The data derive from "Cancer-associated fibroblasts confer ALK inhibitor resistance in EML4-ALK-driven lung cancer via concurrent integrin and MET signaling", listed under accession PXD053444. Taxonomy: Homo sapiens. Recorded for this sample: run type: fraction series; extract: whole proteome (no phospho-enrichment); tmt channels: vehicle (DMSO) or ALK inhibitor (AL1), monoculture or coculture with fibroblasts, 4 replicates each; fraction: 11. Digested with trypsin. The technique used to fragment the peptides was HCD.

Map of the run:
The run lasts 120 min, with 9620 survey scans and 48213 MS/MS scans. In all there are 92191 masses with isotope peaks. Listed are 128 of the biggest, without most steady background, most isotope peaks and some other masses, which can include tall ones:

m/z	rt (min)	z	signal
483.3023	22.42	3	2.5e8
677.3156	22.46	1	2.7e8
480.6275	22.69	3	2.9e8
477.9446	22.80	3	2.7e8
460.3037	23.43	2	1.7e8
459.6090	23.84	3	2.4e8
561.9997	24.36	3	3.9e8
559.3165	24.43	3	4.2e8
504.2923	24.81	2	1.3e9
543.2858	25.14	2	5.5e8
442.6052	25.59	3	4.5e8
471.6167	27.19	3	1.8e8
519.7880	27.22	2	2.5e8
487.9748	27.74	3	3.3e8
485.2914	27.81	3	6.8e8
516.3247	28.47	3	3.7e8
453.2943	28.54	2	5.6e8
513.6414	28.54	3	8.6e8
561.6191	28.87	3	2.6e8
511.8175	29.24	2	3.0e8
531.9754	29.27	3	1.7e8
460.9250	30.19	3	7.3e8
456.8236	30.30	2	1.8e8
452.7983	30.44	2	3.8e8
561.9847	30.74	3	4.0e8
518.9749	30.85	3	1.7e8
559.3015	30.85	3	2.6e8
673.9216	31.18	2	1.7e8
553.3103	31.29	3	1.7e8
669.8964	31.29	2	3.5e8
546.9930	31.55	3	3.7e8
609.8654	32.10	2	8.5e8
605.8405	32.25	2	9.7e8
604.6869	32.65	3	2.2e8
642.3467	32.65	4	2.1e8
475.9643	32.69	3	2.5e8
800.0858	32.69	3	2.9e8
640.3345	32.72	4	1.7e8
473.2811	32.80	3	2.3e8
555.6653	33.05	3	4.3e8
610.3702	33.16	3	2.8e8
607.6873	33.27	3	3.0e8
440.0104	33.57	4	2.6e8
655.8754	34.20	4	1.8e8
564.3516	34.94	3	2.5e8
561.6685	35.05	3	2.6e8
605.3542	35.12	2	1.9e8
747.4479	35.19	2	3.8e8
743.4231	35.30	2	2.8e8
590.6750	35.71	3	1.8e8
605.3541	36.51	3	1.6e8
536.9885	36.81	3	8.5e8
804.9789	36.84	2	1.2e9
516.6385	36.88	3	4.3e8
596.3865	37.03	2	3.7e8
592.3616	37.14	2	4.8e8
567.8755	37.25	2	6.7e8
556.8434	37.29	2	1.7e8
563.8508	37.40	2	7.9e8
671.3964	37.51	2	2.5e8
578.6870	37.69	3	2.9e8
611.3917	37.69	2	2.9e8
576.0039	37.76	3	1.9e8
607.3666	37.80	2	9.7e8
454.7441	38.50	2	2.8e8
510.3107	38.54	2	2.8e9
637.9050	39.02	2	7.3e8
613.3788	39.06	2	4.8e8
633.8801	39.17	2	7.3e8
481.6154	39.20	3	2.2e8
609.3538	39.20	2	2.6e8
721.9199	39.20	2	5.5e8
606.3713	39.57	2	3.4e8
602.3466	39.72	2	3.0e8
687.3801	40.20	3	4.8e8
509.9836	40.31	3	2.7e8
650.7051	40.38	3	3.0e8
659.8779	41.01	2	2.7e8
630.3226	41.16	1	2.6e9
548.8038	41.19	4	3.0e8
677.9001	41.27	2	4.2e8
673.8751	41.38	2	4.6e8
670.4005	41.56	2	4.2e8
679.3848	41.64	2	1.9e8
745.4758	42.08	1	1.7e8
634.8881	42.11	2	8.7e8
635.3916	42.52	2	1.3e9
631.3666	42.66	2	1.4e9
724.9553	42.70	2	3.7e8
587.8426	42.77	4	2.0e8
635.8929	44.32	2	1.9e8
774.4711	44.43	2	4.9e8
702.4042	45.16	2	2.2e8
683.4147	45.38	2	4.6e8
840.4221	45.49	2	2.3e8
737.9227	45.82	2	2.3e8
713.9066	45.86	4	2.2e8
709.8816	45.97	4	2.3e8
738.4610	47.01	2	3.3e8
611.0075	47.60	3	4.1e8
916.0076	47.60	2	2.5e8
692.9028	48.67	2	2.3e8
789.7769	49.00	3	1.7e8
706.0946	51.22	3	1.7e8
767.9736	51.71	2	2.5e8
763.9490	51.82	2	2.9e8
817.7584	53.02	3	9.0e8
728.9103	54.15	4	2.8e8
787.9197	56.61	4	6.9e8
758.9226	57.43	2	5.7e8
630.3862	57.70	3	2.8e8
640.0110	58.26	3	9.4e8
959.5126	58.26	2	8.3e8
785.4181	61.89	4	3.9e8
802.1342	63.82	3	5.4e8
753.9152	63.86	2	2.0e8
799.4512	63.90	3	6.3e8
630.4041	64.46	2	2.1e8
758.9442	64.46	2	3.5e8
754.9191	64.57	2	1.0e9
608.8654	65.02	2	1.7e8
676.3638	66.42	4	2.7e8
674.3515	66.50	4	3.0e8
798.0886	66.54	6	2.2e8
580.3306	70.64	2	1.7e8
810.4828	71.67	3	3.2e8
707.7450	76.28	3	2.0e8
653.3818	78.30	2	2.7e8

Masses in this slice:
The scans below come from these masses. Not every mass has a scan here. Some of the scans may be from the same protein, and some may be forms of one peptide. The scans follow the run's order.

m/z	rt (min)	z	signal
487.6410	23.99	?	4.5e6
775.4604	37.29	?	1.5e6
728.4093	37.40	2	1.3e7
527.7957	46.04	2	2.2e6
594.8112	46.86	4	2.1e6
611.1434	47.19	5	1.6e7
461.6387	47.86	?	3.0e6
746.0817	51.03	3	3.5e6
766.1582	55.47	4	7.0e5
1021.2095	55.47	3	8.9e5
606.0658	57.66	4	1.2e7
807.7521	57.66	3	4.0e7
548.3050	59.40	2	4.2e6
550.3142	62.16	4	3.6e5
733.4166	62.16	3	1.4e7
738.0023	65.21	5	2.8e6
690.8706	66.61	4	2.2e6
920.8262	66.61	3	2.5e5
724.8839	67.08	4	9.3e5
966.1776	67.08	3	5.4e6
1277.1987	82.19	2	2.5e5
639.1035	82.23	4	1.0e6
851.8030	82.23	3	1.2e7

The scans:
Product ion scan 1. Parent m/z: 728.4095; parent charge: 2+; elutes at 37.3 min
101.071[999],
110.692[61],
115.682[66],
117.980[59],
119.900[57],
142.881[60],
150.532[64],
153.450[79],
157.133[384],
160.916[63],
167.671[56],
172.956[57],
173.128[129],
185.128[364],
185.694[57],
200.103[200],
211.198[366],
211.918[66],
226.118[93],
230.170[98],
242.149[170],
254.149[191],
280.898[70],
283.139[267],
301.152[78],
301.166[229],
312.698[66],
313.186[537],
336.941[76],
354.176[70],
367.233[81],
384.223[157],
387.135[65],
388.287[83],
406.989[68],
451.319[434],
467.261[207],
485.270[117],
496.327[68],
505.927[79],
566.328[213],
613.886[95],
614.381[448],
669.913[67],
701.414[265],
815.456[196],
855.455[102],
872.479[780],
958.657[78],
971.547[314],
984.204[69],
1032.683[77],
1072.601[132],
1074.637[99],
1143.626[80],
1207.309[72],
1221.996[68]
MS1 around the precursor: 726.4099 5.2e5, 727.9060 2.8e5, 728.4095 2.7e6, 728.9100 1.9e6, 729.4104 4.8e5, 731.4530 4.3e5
Potential peptides:
1. ALQATVGNSYK(tmtpro) (prob. 0.99)
Annotation:
  101.071 immonium Q
  157.133 a(2)
  185.128 b(2)
  200.103 int QA
  242.149 int LQ
  283.139 int QAT-H2O
  301.152 int QAT
  313.186 b(3)
  384.223 b(4)
  451.319 y(1)
  467.261 b(5)-H2O
  485.270 b(5)
  566.328 b(6)-H2O
  614.381 y(2)
  701.414 y(3)
  815.456 y(4)
  855.455 y(5)-NH3
  872.479 y(5)
  971.547 y(6)
  1072.601 y(7)
  1143.626 y(8)

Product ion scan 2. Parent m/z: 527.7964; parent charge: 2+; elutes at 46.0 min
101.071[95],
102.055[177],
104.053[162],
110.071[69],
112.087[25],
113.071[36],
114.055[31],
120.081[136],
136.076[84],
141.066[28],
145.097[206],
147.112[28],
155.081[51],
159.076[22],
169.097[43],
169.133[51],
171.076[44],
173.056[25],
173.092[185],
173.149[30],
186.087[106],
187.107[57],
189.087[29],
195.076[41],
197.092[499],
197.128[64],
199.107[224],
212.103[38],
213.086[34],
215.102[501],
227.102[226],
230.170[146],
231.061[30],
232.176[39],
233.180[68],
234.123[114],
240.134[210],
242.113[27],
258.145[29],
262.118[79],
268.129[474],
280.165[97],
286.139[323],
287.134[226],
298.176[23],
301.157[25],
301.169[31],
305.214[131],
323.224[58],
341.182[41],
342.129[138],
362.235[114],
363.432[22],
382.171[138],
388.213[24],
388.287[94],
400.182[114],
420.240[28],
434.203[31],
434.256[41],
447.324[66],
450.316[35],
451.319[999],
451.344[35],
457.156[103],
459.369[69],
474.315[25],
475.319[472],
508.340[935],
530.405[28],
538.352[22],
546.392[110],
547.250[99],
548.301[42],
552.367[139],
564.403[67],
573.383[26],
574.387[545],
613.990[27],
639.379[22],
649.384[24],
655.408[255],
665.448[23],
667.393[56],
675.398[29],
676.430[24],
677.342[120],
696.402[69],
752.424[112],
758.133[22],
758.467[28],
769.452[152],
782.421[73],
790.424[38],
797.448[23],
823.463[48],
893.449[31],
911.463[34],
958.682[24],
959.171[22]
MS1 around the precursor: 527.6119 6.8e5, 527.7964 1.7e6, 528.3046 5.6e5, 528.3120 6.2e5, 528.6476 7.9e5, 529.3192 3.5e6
Potential peptides:
1. (ac)-ATANFGK(tmtpro) (prob. 0.99)
Annotation:
  114.055 b(1)
  120.081 immonium F
  145.097 int TA-CO
  155.081 int TA-H2O
  173.092 int TA
  186.087 int AN
  187.107 a(2)
  197.092 b(2)-H2O
  215.102 b(2)
  234.123 int NF-CO
  258.145 a(3)
  262.118 int NF
  268.129 b(3)-H2O
  286.139 b(3)
  287.134 int TAN
  305.214 whole tag
  382.171 b(4)-H2O
  400.182 b(4)
  434.203 int TANF
  451.319 y(1)
  508.340 y(2)
  547.250 b(5)
  655.408 y(3)
  752.424 y(4)-NH3
  769.452 y(4)
  823.463 y(5)-NH3
Further peaks fit a co-eluting peptide: (tmtpro)-GLVPEDDTK(tmtpro) (3+, m/z 527.97): b(2) 475.319, y(2) 552.367, b(3) 574.387, y(3) 667.393, y(4) 782.421, y(5) 911.463

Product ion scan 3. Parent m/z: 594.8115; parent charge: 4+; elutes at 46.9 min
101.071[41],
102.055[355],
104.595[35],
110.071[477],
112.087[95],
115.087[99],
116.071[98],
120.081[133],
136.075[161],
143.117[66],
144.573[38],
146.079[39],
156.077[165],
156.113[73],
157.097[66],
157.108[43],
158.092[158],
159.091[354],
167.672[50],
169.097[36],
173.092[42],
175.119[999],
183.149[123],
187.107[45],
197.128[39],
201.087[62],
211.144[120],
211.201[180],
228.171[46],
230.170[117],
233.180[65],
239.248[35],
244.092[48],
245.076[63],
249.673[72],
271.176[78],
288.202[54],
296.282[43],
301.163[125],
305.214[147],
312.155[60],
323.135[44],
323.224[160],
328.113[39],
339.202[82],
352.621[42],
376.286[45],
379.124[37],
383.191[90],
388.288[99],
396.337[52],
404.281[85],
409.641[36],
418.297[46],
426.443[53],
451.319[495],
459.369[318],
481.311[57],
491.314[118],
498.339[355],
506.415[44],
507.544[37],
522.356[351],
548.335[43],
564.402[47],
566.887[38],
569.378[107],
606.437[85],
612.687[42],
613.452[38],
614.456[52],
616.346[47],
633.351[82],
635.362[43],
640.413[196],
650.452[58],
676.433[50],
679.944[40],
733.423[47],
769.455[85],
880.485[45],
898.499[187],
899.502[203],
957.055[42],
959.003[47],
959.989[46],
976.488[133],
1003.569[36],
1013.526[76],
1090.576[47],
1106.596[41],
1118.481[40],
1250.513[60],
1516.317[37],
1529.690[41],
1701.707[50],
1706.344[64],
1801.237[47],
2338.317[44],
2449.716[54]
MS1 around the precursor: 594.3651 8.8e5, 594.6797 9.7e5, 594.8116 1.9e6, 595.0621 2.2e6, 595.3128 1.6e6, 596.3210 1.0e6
Potential peptides:
1. (tmtpro)-VSWSGRDRDDEEAAPLLR (prob. 0.99)
Annotation:
  102.055 immonium E
  112.087 immonium R-NH3
  157.108 y(1)-H2O
  158.092 y(1)-NH3
  159.091 immonium W
  175.119 y(1)
  249.673 y(4)²⁺
  271.176 y(2)-NH3
  288.202 y(2)
  301.163 int SGR
  305.214 whole tag
  376.286 a(1)
  404.281 b(1)
  481.311 y(4)-NH3
  491.314 b(2)
  498.339 y(4)
  569.378 y(5)
  640.413 y(6)
  769.455 y(7)
  880.485 y(8)-H2O
  898.499 y(8)
  899.502 y(8) 13C
  1013.526 y(9)

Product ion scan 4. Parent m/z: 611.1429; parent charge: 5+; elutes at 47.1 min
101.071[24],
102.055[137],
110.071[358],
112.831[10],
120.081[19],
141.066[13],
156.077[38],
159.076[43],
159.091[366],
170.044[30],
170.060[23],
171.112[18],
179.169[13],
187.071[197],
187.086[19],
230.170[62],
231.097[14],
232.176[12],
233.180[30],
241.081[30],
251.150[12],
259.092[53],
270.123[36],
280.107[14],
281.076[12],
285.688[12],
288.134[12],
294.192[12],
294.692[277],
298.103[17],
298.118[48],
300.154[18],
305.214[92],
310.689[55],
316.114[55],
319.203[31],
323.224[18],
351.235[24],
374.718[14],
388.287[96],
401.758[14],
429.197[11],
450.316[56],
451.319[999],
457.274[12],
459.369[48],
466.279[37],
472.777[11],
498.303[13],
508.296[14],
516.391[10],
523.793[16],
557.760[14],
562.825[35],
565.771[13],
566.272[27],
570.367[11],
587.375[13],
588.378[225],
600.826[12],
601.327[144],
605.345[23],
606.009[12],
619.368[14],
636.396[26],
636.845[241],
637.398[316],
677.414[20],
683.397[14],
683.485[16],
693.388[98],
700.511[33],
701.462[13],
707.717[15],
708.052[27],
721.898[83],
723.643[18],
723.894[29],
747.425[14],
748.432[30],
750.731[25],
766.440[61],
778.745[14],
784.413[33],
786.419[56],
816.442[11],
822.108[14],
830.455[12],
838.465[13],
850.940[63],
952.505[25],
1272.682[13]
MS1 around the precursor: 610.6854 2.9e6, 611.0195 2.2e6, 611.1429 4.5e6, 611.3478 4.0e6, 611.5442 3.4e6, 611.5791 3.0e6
Potential peptides:
1. (tmtpro)-K(tmtpro)EEELQGALARGDDETLHK(tmtpro) (prob. 0.99)
Annotation:
  101.071 immonium Q
  102.055 immonium E
  110.071 immonium H
  294.692 y(2)²⁺
  305.214 whole tag
  351.235 y(3)²⁺
  401.758 y(4)²⁺
  451.319 y(1)
  457.274 y(5)-H2O²⁺
  466.279 y(5)²⁺
  498.303 b(3)²⁺
  523.793 y(6)²⁺
  562.825 b(4)²⁺
  570.367 y(2)-H2O
  588.378 y(2)
  619.368 b(5)²⁺
  683.397 b(6)²⁺
  701.462 y(3)
  707.717 b(14)³⁺
  708.052 b(14)³⁺ 13C
  747.425 b(8)²⁺
  750.731 b(15)³⁺
  784.413 b(16)³⁺
  822.108 b(17)³⁺

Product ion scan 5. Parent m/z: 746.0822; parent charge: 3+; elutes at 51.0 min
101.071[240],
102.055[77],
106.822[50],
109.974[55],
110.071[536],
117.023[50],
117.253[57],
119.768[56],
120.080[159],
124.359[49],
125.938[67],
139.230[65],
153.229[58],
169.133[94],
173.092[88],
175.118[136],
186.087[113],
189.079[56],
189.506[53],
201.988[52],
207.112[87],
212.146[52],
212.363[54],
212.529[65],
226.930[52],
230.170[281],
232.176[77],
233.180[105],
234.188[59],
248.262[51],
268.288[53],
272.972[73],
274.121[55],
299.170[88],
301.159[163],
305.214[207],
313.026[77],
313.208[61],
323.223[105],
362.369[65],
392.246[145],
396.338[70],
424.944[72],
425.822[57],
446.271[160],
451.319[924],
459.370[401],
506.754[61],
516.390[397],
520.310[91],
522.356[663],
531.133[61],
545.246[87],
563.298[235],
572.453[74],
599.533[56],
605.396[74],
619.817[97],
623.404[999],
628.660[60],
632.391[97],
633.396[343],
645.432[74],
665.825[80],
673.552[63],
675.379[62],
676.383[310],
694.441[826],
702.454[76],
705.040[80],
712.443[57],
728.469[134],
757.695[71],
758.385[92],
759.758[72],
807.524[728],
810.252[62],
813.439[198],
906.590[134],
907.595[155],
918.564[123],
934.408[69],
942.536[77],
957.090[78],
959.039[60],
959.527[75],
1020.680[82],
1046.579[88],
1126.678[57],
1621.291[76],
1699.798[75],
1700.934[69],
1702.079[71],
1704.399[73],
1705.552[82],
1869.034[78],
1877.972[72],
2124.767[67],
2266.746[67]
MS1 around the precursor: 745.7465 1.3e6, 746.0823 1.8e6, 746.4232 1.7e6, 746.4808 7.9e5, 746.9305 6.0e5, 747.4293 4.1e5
Potential peptides:
1. (tmtpro)-EELHQDC(cam)LVLATAK(tmtpro) as its M+1 isotope (prob. 0.99)
Annotation:
  101.071 immonium Q
  102.055 immonium E
  110.071 immonium H
  173.092 int AT
  274.121 int C(cam)L
  305.214 whole tag
  451.319 y(1)
  522.356 y(2)
  563.298 b(2)
  605.396 y(3)-H2O
  623.404 y(3)
  676.383 b(3)
  694.441 y(4)
  807.524 y(5)
  813.439 b(4)
  906.590 y(6)
  907.595 y(6) 13C

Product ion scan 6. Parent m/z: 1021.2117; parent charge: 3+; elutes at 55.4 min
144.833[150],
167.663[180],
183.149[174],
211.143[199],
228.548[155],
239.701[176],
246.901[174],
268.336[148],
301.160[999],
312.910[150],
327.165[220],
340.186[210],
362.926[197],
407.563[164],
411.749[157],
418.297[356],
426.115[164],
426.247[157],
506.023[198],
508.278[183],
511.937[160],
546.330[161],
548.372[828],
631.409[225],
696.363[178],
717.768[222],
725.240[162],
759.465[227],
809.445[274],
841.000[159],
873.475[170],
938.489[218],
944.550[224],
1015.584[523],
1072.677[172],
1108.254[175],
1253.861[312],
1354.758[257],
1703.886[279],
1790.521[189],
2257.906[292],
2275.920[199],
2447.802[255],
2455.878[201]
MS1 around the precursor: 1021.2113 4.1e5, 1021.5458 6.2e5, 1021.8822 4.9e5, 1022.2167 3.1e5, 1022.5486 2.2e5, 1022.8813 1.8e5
Potential peptides:
1. (tmtpro)-LAAAQGQAPLEPTQDGSAIETC(cam)PK(tmtpro) (prob. 0.90)
Annotation:
  327.165 int PTQ
  340.186 int PLE
  418.297 b(1)
  548.372 y(2)
  631.409 b(4)
  759.465 b(5)
  809.445 y(4)
  938.489 y(5)
  944.550 b(7)
  1015.584 b(8)
  1354.758 b(11)

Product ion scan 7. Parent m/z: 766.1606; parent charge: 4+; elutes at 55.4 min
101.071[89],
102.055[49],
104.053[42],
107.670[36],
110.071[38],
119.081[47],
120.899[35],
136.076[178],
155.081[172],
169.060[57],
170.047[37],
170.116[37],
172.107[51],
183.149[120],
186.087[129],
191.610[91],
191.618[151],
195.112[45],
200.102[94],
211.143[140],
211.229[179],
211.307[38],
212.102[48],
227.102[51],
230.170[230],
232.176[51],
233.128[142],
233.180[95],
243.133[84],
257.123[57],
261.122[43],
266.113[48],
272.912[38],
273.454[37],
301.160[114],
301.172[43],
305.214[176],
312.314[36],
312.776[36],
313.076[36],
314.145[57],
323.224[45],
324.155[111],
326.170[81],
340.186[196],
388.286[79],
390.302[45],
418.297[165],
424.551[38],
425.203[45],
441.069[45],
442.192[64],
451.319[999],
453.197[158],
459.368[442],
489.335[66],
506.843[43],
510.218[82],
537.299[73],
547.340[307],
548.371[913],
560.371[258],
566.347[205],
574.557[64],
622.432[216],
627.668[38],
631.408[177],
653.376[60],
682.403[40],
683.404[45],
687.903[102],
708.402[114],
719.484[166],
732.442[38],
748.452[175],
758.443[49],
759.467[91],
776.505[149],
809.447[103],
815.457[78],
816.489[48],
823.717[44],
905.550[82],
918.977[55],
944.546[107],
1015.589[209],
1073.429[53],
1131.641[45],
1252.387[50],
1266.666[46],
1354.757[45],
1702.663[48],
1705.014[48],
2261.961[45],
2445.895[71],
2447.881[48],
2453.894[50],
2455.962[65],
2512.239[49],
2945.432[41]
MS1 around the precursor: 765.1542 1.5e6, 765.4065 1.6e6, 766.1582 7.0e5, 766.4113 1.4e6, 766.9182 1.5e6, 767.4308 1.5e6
Same neutral mass as scan 6, at another charge and at about the same time. Shared peaks include that scan's b(1), b(4), b(5), b(7), b(8), b(11), y(2) and y(4).
Potential peptides:
1. (tmtpro)-LAAAQGQAPLEPTQDGSAIETC(cam)PK(tmtpro) (prob. 0.99)
Annotation:
  101.071 immonium Q
  102.055 immonium E
  257.123 int AQG
  305.214 whole tag
  314.145 int QGQ
  340.186 int PLE
  390.302 a(1)
  418.297 b(1)
  442.192 int PTQD
  451.319 y(1)
  489.335 b(2)
  548.371 y(2)
  560.371 b(3)
  631.408 b(4)
  708.402 y(3)
  759.467 b(5)
  809.447 y(4)
  816.489 b(6)
  944.546 b(7)
  1015.589 b(8)
  1266.666 y(9)
  1354.757 b(11)

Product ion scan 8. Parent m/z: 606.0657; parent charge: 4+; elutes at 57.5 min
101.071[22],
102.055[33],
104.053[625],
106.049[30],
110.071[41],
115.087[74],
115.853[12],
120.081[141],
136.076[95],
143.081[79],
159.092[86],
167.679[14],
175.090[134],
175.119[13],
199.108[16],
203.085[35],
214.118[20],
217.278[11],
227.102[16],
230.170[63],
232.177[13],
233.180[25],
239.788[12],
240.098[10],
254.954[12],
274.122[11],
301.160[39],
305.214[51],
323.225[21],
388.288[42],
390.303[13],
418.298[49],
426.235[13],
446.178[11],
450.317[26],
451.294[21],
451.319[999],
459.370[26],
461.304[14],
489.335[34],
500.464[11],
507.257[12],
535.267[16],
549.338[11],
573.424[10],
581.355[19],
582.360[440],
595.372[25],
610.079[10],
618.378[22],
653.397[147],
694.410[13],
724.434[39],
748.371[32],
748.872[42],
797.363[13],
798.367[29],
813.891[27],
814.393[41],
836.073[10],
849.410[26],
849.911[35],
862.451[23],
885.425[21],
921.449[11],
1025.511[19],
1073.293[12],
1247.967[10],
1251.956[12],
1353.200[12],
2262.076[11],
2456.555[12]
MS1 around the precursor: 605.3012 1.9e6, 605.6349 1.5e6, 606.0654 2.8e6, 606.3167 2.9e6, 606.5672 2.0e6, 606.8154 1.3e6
Potential peptides:
1. (tmtpro)-LAEQAERYDDMAAAMK(tmtpro) (prob. 0.99)
Annotation:
  101.071 immonium Q
  102.055 immonium E
  104.053 immonium M
  115.087 int AA-CO
  136.076 immonium Y
  143.081 int AA
  175.090 int MA-CO
  203.085 int MA
  214.118 int AAA
  274.122 int MAA
  305.214 whole tag
  390.303 a(1)
  418.298 b(1)
  451.319 y(1)
  489.335 b(2)
  582.360 y(2)
  618.378 b(3)
  653.397 y(3)
  724.434 y(4)
  748.371 b(10)²⁺
  748.872 b(10)²⁺ 13C
  813.891 b(11)²⁺
  814.393 b(11)²⁺ 13C
  849.410 b(12)²⁺
  849.911 b(12)²⁺ 13C

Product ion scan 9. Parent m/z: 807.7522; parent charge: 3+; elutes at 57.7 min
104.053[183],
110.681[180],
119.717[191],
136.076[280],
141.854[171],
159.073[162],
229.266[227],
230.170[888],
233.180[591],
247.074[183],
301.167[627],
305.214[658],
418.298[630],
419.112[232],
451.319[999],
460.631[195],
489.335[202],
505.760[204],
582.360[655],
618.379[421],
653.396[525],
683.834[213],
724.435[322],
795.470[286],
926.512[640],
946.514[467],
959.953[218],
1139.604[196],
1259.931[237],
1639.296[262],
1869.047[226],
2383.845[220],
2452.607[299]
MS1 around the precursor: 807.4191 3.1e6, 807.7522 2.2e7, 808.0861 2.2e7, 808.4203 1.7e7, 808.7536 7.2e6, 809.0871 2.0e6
Same neutral mass as scan 8, at another charge and at about the same time. The peaks in common include scan 8's b(1), b(2), b(3), y(1), y(2), y(3) and y(4).
Potential peptides:
1. (tmtpro)-LAEQAERYDDMAAAMK(tmtpro) (prob. 0.99)
Annotation:
  104.053 immonium M
  136.076 immonium Y
  247.074 int DM
  305.214 whole tag
  418.298 b(1)
  451.319 y(1)
  489.335 b(2)
  582.360 y(2)
  618.379 b(3)
  653.396 y(3)
  724.435 y(4)
  795.470 y(5)
  926.512 y(6)
  946.514 b(6)

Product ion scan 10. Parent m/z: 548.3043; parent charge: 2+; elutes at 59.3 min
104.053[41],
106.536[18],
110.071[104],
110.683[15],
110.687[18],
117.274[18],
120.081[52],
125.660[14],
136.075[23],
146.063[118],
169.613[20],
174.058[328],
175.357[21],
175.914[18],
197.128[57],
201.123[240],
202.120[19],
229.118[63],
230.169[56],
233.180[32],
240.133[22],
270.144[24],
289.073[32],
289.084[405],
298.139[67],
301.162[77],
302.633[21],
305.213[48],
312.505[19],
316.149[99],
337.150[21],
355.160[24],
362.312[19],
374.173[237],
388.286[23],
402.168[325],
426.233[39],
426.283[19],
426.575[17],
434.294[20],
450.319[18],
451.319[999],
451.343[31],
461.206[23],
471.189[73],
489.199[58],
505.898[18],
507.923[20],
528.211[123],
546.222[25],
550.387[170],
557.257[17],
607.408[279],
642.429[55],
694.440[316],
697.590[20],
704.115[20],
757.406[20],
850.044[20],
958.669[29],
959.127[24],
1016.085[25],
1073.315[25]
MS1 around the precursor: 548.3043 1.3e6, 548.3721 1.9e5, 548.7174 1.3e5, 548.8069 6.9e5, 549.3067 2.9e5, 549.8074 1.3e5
Potential peptides:
1. (ac)-MDISGVK(tmtpro) (prob. 0.85)
2. (ac)-MDLSGVK(tmtpro) (prob. 0.15)
Annotation for the first candidate:
  104.053 immonium M
  146.063 a(1)
  174.058 b(1)
  201.123 int IS
  229.118 int DI
  289.084 b(2)
  298.139 int DIS-H2O
  305.213 whole tag
  316.149 int DIS
  374.173 a(3)
  402.168 b(3)
  434.294 y(1)-NH3
  451.319 y(1)
  461.206 a(4)
  471.189 b(4)-H2O
  489.199 b(4)
  528.211 b(5)-H2O
  546.222 b(5)
  550.387 y(2)
  607.408 y(3)
  694.440 y(4)

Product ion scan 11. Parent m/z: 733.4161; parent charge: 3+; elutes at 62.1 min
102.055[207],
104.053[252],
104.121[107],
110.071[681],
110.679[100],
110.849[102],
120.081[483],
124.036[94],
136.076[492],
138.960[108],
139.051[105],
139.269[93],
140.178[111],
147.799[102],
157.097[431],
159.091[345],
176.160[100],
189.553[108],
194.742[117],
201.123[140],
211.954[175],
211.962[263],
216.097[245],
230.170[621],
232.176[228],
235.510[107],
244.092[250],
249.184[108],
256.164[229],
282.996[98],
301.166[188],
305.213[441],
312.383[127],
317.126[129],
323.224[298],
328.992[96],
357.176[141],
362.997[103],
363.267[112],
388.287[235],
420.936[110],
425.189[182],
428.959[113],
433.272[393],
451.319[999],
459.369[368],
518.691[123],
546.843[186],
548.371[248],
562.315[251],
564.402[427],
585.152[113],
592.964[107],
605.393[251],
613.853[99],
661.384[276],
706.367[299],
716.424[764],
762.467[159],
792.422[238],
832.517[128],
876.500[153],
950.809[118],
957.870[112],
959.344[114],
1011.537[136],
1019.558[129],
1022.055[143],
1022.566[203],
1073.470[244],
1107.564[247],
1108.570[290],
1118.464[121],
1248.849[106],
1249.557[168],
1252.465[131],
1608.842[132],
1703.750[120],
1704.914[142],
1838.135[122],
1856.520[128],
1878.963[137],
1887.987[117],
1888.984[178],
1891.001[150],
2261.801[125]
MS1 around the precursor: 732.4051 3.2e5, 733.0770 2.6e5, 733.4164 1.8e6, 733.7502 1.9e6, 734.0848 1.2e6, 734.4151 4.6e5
Potential peptides:
1. (tmtpro)-QEVMISDLEERLK(tmtpro) (prob. 0.99)
Annotation:
  102.055 immonium E
  104.053 immonium M
  305.213 whole tag
  433.272 b(1)
  451.319 y(1)
  562.315 b(2)
  564.402 y(2)
  661.384 b(3)
  792.422 b(4)
  832.517 y(4)-NH3
  1107.564 b(7)
  1108.570 b(7) 13C

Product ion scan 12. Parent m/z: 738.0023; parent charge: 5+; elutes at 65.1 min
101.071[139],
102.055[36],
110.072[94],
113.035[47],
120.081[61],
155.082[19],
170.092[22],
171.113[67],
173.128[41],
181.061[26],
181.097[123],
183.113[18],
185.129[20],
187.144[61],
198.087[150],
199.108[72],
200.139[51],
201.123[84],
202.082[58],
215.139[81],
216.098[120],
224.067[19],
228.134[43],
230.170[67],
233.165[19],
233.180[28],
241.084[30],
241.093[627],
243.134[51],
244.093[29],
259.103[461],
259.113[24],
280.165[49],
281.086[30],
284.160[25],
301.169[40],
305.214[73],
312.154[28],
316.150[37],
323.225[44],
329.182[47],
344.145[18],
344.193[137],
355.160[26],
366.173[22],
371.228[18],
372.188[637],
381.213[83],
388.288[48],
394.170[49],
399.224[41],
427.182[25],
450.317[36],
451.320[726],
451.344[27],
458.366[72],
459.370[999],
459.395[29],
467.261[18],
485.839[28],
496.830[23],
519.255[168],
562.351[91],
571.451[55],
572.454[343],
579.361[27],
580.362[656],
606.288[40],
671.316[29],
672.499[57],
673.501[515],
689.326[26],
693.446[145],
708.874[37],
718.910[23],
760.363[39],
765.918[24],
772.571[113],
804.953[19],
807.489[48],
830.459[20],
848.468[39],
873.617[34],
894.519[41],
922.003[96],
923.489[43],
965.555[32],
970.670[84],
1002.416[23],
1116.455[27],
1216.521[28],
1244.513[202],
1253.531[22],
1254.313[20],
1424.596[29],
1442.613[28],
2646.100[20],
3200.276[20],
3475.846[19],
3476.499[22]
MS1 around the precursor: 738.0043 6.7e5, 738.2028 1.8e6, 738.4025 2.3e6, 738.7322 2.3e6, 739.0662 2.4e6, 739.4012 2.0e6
Potential peptides:
1. (tmtpro)-NRLQQELDDLTVDLDHQRQVASNLEK(tmtpro) (prob. 0.90)
Annotation:
  101.071 immonium Q
  102.055 immonium E
  110.072 immonium H
  305.214 whole tag
  451.320 y(1)
  562.351 y(2)-H2O
  580.362 y(2)
  693.446 y(3)
  708.874 b(9)²⁺
  807.489 y(4)
  894.519 y(5)
  965.555 y(6)

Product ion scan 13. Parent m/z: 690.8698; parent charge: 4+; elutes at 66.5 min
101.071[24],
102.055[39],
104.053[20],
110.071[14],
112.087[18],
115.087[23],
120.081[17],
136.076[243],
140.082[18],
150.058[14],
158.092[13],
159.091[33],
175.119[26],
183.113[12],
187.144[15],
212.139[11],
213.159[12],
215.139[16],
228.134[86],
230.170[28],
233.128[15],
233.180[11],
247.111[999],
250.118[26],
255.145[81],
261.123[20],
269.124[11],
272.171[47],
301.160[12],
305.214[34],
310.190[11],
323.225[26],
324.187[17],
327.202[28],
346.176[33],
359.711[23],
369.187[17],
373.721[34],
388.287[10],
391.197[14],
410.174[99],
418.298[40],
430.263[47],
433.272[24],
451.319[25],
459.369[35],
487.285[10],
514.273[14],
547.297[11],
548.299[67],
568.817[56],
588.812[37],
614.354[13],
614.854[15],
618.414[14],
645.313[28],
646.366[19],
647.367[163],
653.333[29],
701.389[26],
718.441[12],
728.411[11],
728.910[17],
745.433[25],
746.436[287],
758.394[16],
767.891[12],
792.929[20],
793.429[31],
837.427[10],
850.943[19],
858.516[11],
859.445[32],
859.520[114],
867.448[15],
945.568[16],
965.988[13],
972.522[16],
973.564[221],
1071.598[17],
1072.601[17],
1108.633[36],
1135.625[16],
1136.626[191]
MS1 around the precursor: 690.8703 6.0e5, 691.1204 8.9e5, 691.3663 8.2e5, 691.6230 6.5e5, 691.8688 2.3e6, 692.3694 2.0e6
Potential peptides:
1. (tmtpro)-RAGELTEDEVERVITIMQNPR (prob. 0.90)
Annotation:
  101.071 immonium Q
  102.055 immonium E
  104.053 immonium M
  112.087 immonium R-NH3
  158.092 y(1)-NH3
  175.119 y(1)
  255.145 y(2)-NH3
  272.171 y(2)
  305.214 whole tag
  359.711 b(4)²⁺
  369.187 y(3)-NH3
  514.273 y(4)
  588.812 b(8)²⁺
  614.354 y(10)²⁺
  614.854 y(10)²⁺ 13C
  645.313 y(5)
  653.333 b(9)²⁺
  701.389 b(4)-NH3
  728.411 y(12)²⁺
  728.910 y(12)²⁺ 13C
  758.394 y(6)
  792.929 y(13)²⁺
  793.429 y(13)²⁺ 13C
  859.445 y(7)
  972.522 y(8)
  1071.598 y(9)
  1072.601 y(9) 13C

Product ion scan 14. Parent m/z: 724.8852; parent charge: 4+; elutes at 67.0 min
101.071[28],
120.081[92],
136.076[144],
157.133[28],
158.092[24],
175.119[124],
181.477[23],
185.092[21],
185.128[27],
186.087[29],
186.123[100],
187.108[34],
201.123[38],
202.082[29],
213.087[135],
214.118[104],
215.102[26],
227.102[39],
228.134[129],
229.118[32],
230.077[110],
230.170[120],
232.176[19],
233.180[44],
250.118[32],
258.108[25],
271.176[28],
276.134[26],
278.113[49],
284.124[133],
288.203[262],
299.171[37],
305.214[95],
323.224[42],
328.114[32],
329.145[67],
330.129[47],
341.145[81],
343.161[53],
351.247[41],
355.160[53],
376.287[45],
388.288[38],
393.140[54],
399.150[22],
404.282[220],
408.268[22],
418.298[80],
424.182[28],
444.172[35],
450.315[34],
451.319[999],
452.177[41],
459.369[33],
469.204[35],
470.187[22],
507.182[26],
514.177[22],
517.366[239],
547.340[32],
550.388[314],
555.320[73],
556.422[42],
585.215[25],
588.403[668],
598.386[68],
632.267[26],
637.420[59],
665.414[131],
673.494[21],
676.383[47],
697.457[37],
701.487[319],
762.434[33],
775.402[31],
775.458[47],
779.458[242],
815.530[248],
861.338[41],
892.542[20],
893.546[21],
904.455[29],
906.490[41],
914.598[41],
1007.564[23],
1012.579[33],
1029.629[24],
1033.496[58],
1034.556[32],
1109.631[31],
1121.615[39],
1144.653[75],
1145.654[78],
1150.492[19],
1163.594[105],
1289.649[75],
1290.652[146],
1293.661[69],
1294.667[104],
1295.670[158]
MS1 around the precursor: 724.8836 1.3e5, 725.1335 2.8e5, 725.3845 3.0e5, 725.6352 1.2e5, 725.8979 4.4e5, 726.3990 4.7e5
Potential peptides:
1. (tmtpro)-VIAINVDDPDAANYNDINDVK(tmtpro) (prob. 0.99)
Annotation:
  136.076 immonium Y
  157.133 int IA-CO
  158.092 int AN-CO
  185.092 int DP-CO
  185.128 int IA
  186.087 int AN
  186.123 int NV-CO
  187.108 int VD-CO
  201.123 int DI-CO
  202.082 int ND-CO
  213.087 int DP
  214.118 int NV
  215.102 int VD
  228.134 int IN
  229.118 int DI
  230.077 int ND
  250.118 int NY-CO
  258.108 int DAA
  278.113 int NY
  284.124 int PDA
  299.171 int AIN
  305.214 whole tag
  328.114 int DDP
  329.145 int NVD
  330.129 int VDD
  343.161 int NDI
  355.160 int PDAA
  376.287 a(1)
  393.140 int YND
  399.150 int DPDA
  404.282 b(1)
  444.172 int NVDD
  451.319 y(1)
  469.204 int PDAAN
  507.182 int NYND
  517.366 b(2)
  550.388 y(2)
  588.403 b(3)
  632.267 int PDAANY
  665.414 y(3)
  673.494 a(4)
  701.487 b(4)
  762.434 y(4)-NH3
  779.458 y(4)
  815.530 b(5)
  892.542 y(5)
  893.546 y(5) 13C
  914.598 b(6)
  1007.564 y(6)
  1029.629 b(7)
  1121.615 y(7)
  1144.653 b(8)
  1145.654 b(8) 13C

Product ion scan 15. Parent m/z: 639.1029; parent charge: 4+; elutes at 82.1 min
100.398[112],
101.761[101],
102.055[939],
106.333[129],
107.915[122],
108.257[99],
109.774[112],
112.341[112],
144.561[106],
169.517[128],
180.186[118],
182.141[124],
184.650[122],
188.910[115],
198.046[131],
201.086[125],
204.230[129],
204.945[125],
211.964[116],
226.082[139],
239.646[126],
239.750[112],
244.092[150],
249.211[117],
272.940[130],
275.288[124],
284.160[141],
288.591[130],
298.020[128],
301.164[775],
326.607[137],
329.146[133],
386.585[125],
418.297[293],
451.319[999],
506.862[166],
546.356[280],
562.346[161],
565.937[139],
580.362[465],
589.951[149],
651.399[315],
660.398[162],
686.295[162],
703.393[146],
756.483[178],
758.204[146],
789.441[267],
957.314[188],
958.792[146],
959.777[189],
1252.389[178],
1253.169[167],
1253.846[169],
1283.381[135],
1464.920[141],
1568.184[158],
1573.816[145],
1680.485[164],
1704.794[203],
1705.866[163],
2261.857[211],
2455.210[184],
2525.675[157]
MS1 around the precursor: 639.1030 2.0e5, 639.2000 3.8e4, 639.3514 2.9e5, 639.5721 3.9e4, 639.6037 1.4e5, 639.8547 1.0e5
Potential peptides:
1. (tmtpro)-LQNELDNVSTLLEEAEK(tmtpro) (prob. 0.90)
Annotation:
  102.055 immonium E
  329.146 int DNV
  418.297 b(1)
  451.319 y(1)
  546.356 b(2)
  562.346 y(2)-H2O
  580.362 y(2)
  651.399 y(3)
  660.398 b(3)
  703.393 y(10)-NH3²⁺
  789.441 b(4)

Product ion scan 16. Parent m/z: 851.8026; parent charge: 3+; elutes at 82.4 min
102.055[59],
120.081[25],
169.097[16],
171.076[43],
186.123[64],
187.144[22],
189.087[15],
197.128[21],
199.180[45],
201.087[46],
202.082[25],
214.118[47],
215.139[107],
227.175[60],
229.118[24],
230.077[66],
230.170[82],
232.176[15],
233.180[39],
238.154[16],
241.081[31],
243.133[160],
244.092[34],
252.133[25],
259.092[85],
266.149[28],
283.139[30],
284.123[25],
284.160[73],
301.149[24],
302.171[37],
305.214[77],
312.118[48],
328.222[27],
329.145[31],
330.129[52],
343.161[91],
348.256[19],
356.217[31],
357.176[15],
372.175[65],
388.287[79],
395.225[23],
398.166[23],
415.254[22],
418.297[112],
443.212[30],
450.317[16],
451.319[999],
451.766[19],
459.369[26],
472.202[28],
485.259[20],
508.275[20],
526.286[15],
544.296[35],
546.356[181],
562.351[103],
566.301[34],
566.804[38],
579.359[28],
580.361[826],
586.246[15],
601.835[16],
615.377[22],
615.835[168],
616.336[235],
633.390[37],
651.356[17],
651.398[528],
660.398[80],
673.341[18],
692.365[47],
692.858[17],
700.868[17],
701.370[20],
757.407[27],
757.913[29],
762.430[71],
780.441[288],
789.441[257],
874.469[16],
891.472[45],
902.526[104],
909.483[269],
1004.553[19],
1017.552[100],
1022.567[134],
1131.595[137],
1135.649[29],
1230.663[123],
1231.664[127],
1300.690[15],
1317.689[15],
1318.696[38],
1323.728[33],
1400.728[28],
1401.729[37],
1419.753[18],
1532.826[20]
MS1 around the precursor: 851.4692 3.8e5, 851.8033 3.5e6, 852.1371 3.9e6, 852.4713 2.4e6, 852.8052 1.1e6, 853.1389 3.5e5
The same neutral mass as scan 15, in a different charge state and at about the same time. Shared peaks include that scan's b(1), b(2), b(3), b(4), y(1), y(2) and y(3).
Potential peptides:
1. (tmtpro)-LQNELDNVSTLLEEAEK(tmtpro) (prob. 0.99)
Annotation:
  102.055 immonium E
  171.076 int ST-H2O
  186.123 int NV-CO
  187.144 int TL-CO
  189.087 int ST
  197.128 int TL-H2O
  199.180 int LL-CO
  201.087 int EA
  202.082 int DN-CO
  214.118 int NV
  215.139 int TL
  227.175 int LL
  229.118 int LD
  230.077 int DN
  241.081 int EE-H2O
  243.133 int EL
  244.092 int NE
  259.092 int EE
  283.139 int NVS-H2O
  284.160 int STL-H2O
  301.149 int NVS
  302.171 int STL
  305.214 whole tag
  312.118 int EEA-H2O
  328.222 int TLL
  329.145 int DNV
  330.129 int EEA
  343.161 int LDN
  356.217 int LLE
  357.176 int NEL
  372.175 int LEE
  415.254 int STLL
  418.297 b(1)
  443.212 int LEEA
  451.319 y(1)
  472.202 int NELD
  485.259 int LLEE
  546.356 b(2)
  562.351 y(2)-H2O
  580.361 y(2)
  633.390 y(3)-H2O
  651.398 y(3)
  660.398 b(3)
  762.430 y(4)-H2O
  780.441 y(4)
  789.441 b(4)
  874.469 y(13)-NH3²⁺
  891.472 y(5)-H2O
  902.526 b(5)
  909.483 y(5)
  1004.553 y(6)-H2O
  1017.552 b(6)
  1022.567 y(6)
  1131.595 b(7)
  1135.649 y(7)
  1230.663 b(8)
  1231.664 b(8) 13C
  1317.689 b(9)
  1323.728 y(9)
  1400.728 b(10)-H2O
  1401.729 b(10)-H2O 13C

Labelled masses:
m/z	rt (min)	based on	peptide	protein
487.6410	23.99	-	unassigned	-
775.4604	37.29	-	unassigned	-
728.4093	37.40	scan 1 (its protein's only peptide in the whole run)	ALQATVGNSYK(tmtpro)	LAMP1 (rests on one peptide)
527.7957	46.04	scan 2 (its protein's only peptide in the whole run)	(ac)-ATANFGK(tmtpro)	KIF2A (rests on one peptide)
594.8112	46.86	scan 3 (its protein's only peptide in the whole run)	(tmtpro)-VSWSGRDRDDEEAAPLLR	CLCN7 (rests on one peptide)
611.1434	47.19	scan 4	(tmtpro)-K(tmtpro)EEELQGALARGDDETLHK(tmtpro)	MYH10
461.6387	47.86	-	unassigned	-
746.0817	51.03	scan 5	(tmtpro)-EELHQDC(cam)LVLATAK(tmtpro) as its M+1 isotope	GEMIN5
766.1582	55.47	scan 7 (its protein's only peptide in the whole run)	(tmtpro)-LAAAQGQAPLEPTQDGSAIETC(cam)PK(tmtpro)	EFL1 (rests on one peptide)
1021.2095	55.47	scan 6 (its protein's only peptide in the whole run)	(tmtpro)-LAAAQGQAPLEPTQDGSAIETC(cam)PK(tmtpro)	EFL1 (rests on one peptide)
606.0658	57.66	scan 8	(tmtpro)-LAEQAERYDDMAAAMK(tmtpro)	YWHAG (or a close relative)
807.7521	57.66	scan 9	(tmtpro)-LAEQAERYDDMAAAMK(tmtpro)	YWHAG (or a close relative)
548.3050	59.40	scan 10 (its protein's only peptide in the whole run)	(ac)-MDISGVK(tmtpro)	USP53 (or a close relative) (rests on one peptide)
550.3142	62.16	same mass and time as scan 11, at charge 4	(tmtpro)-QEVMISDLEERLK(tmtpro)	MYH10
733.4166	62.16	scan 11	(tmtpro)-QEVMISDLEERLK(tmtpro)	MYH10
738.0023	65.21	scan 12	(tmtpro)-NRLQQELDDLTVDLDHQRQVASNLEK(tmtpro)	MYH10
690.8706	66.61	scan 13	(tmtpro)-RAGELTEDEVERVITIMQNPR	RPS18
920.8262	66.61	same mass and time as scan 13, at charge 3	(tmtpro)-RAGELTEDEVERVITIMQNPR	RPS18
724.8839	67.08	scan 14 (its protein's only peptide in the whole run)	(tmtpro)-VIAINVDDPDAANYNDINDVK(tmtpro)	PPA1 (rests on one peptide)
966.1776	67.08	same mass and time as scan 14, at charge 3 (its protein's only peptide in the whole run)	(tmtpro)-VIAINVDDPDAANYNDINDVK(tmtpro)	PPA1 (rests on one peptide)
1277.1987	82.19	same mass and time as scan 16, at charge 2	(tmtpro)-LQNELDNVSTLLEEAEK(tmtpro)	MYH10
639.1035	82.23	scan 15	(tmtpro)-LQNELDNVSTLLEEAEK(tmtpro)	MYH10
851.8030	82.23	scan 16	(tmtpro)-LQNELDNVSTLLEEAEK(tmtpro)	MYH10

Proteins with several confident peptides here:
- Scans 4, 11, 12, 15 and 16: 4 peptides of Myosin-10 (MYH10, P35580). These scans cover residues 1032-1044, 1088-1106, 1285-1301 and 1423-1448 of its 1976 residues.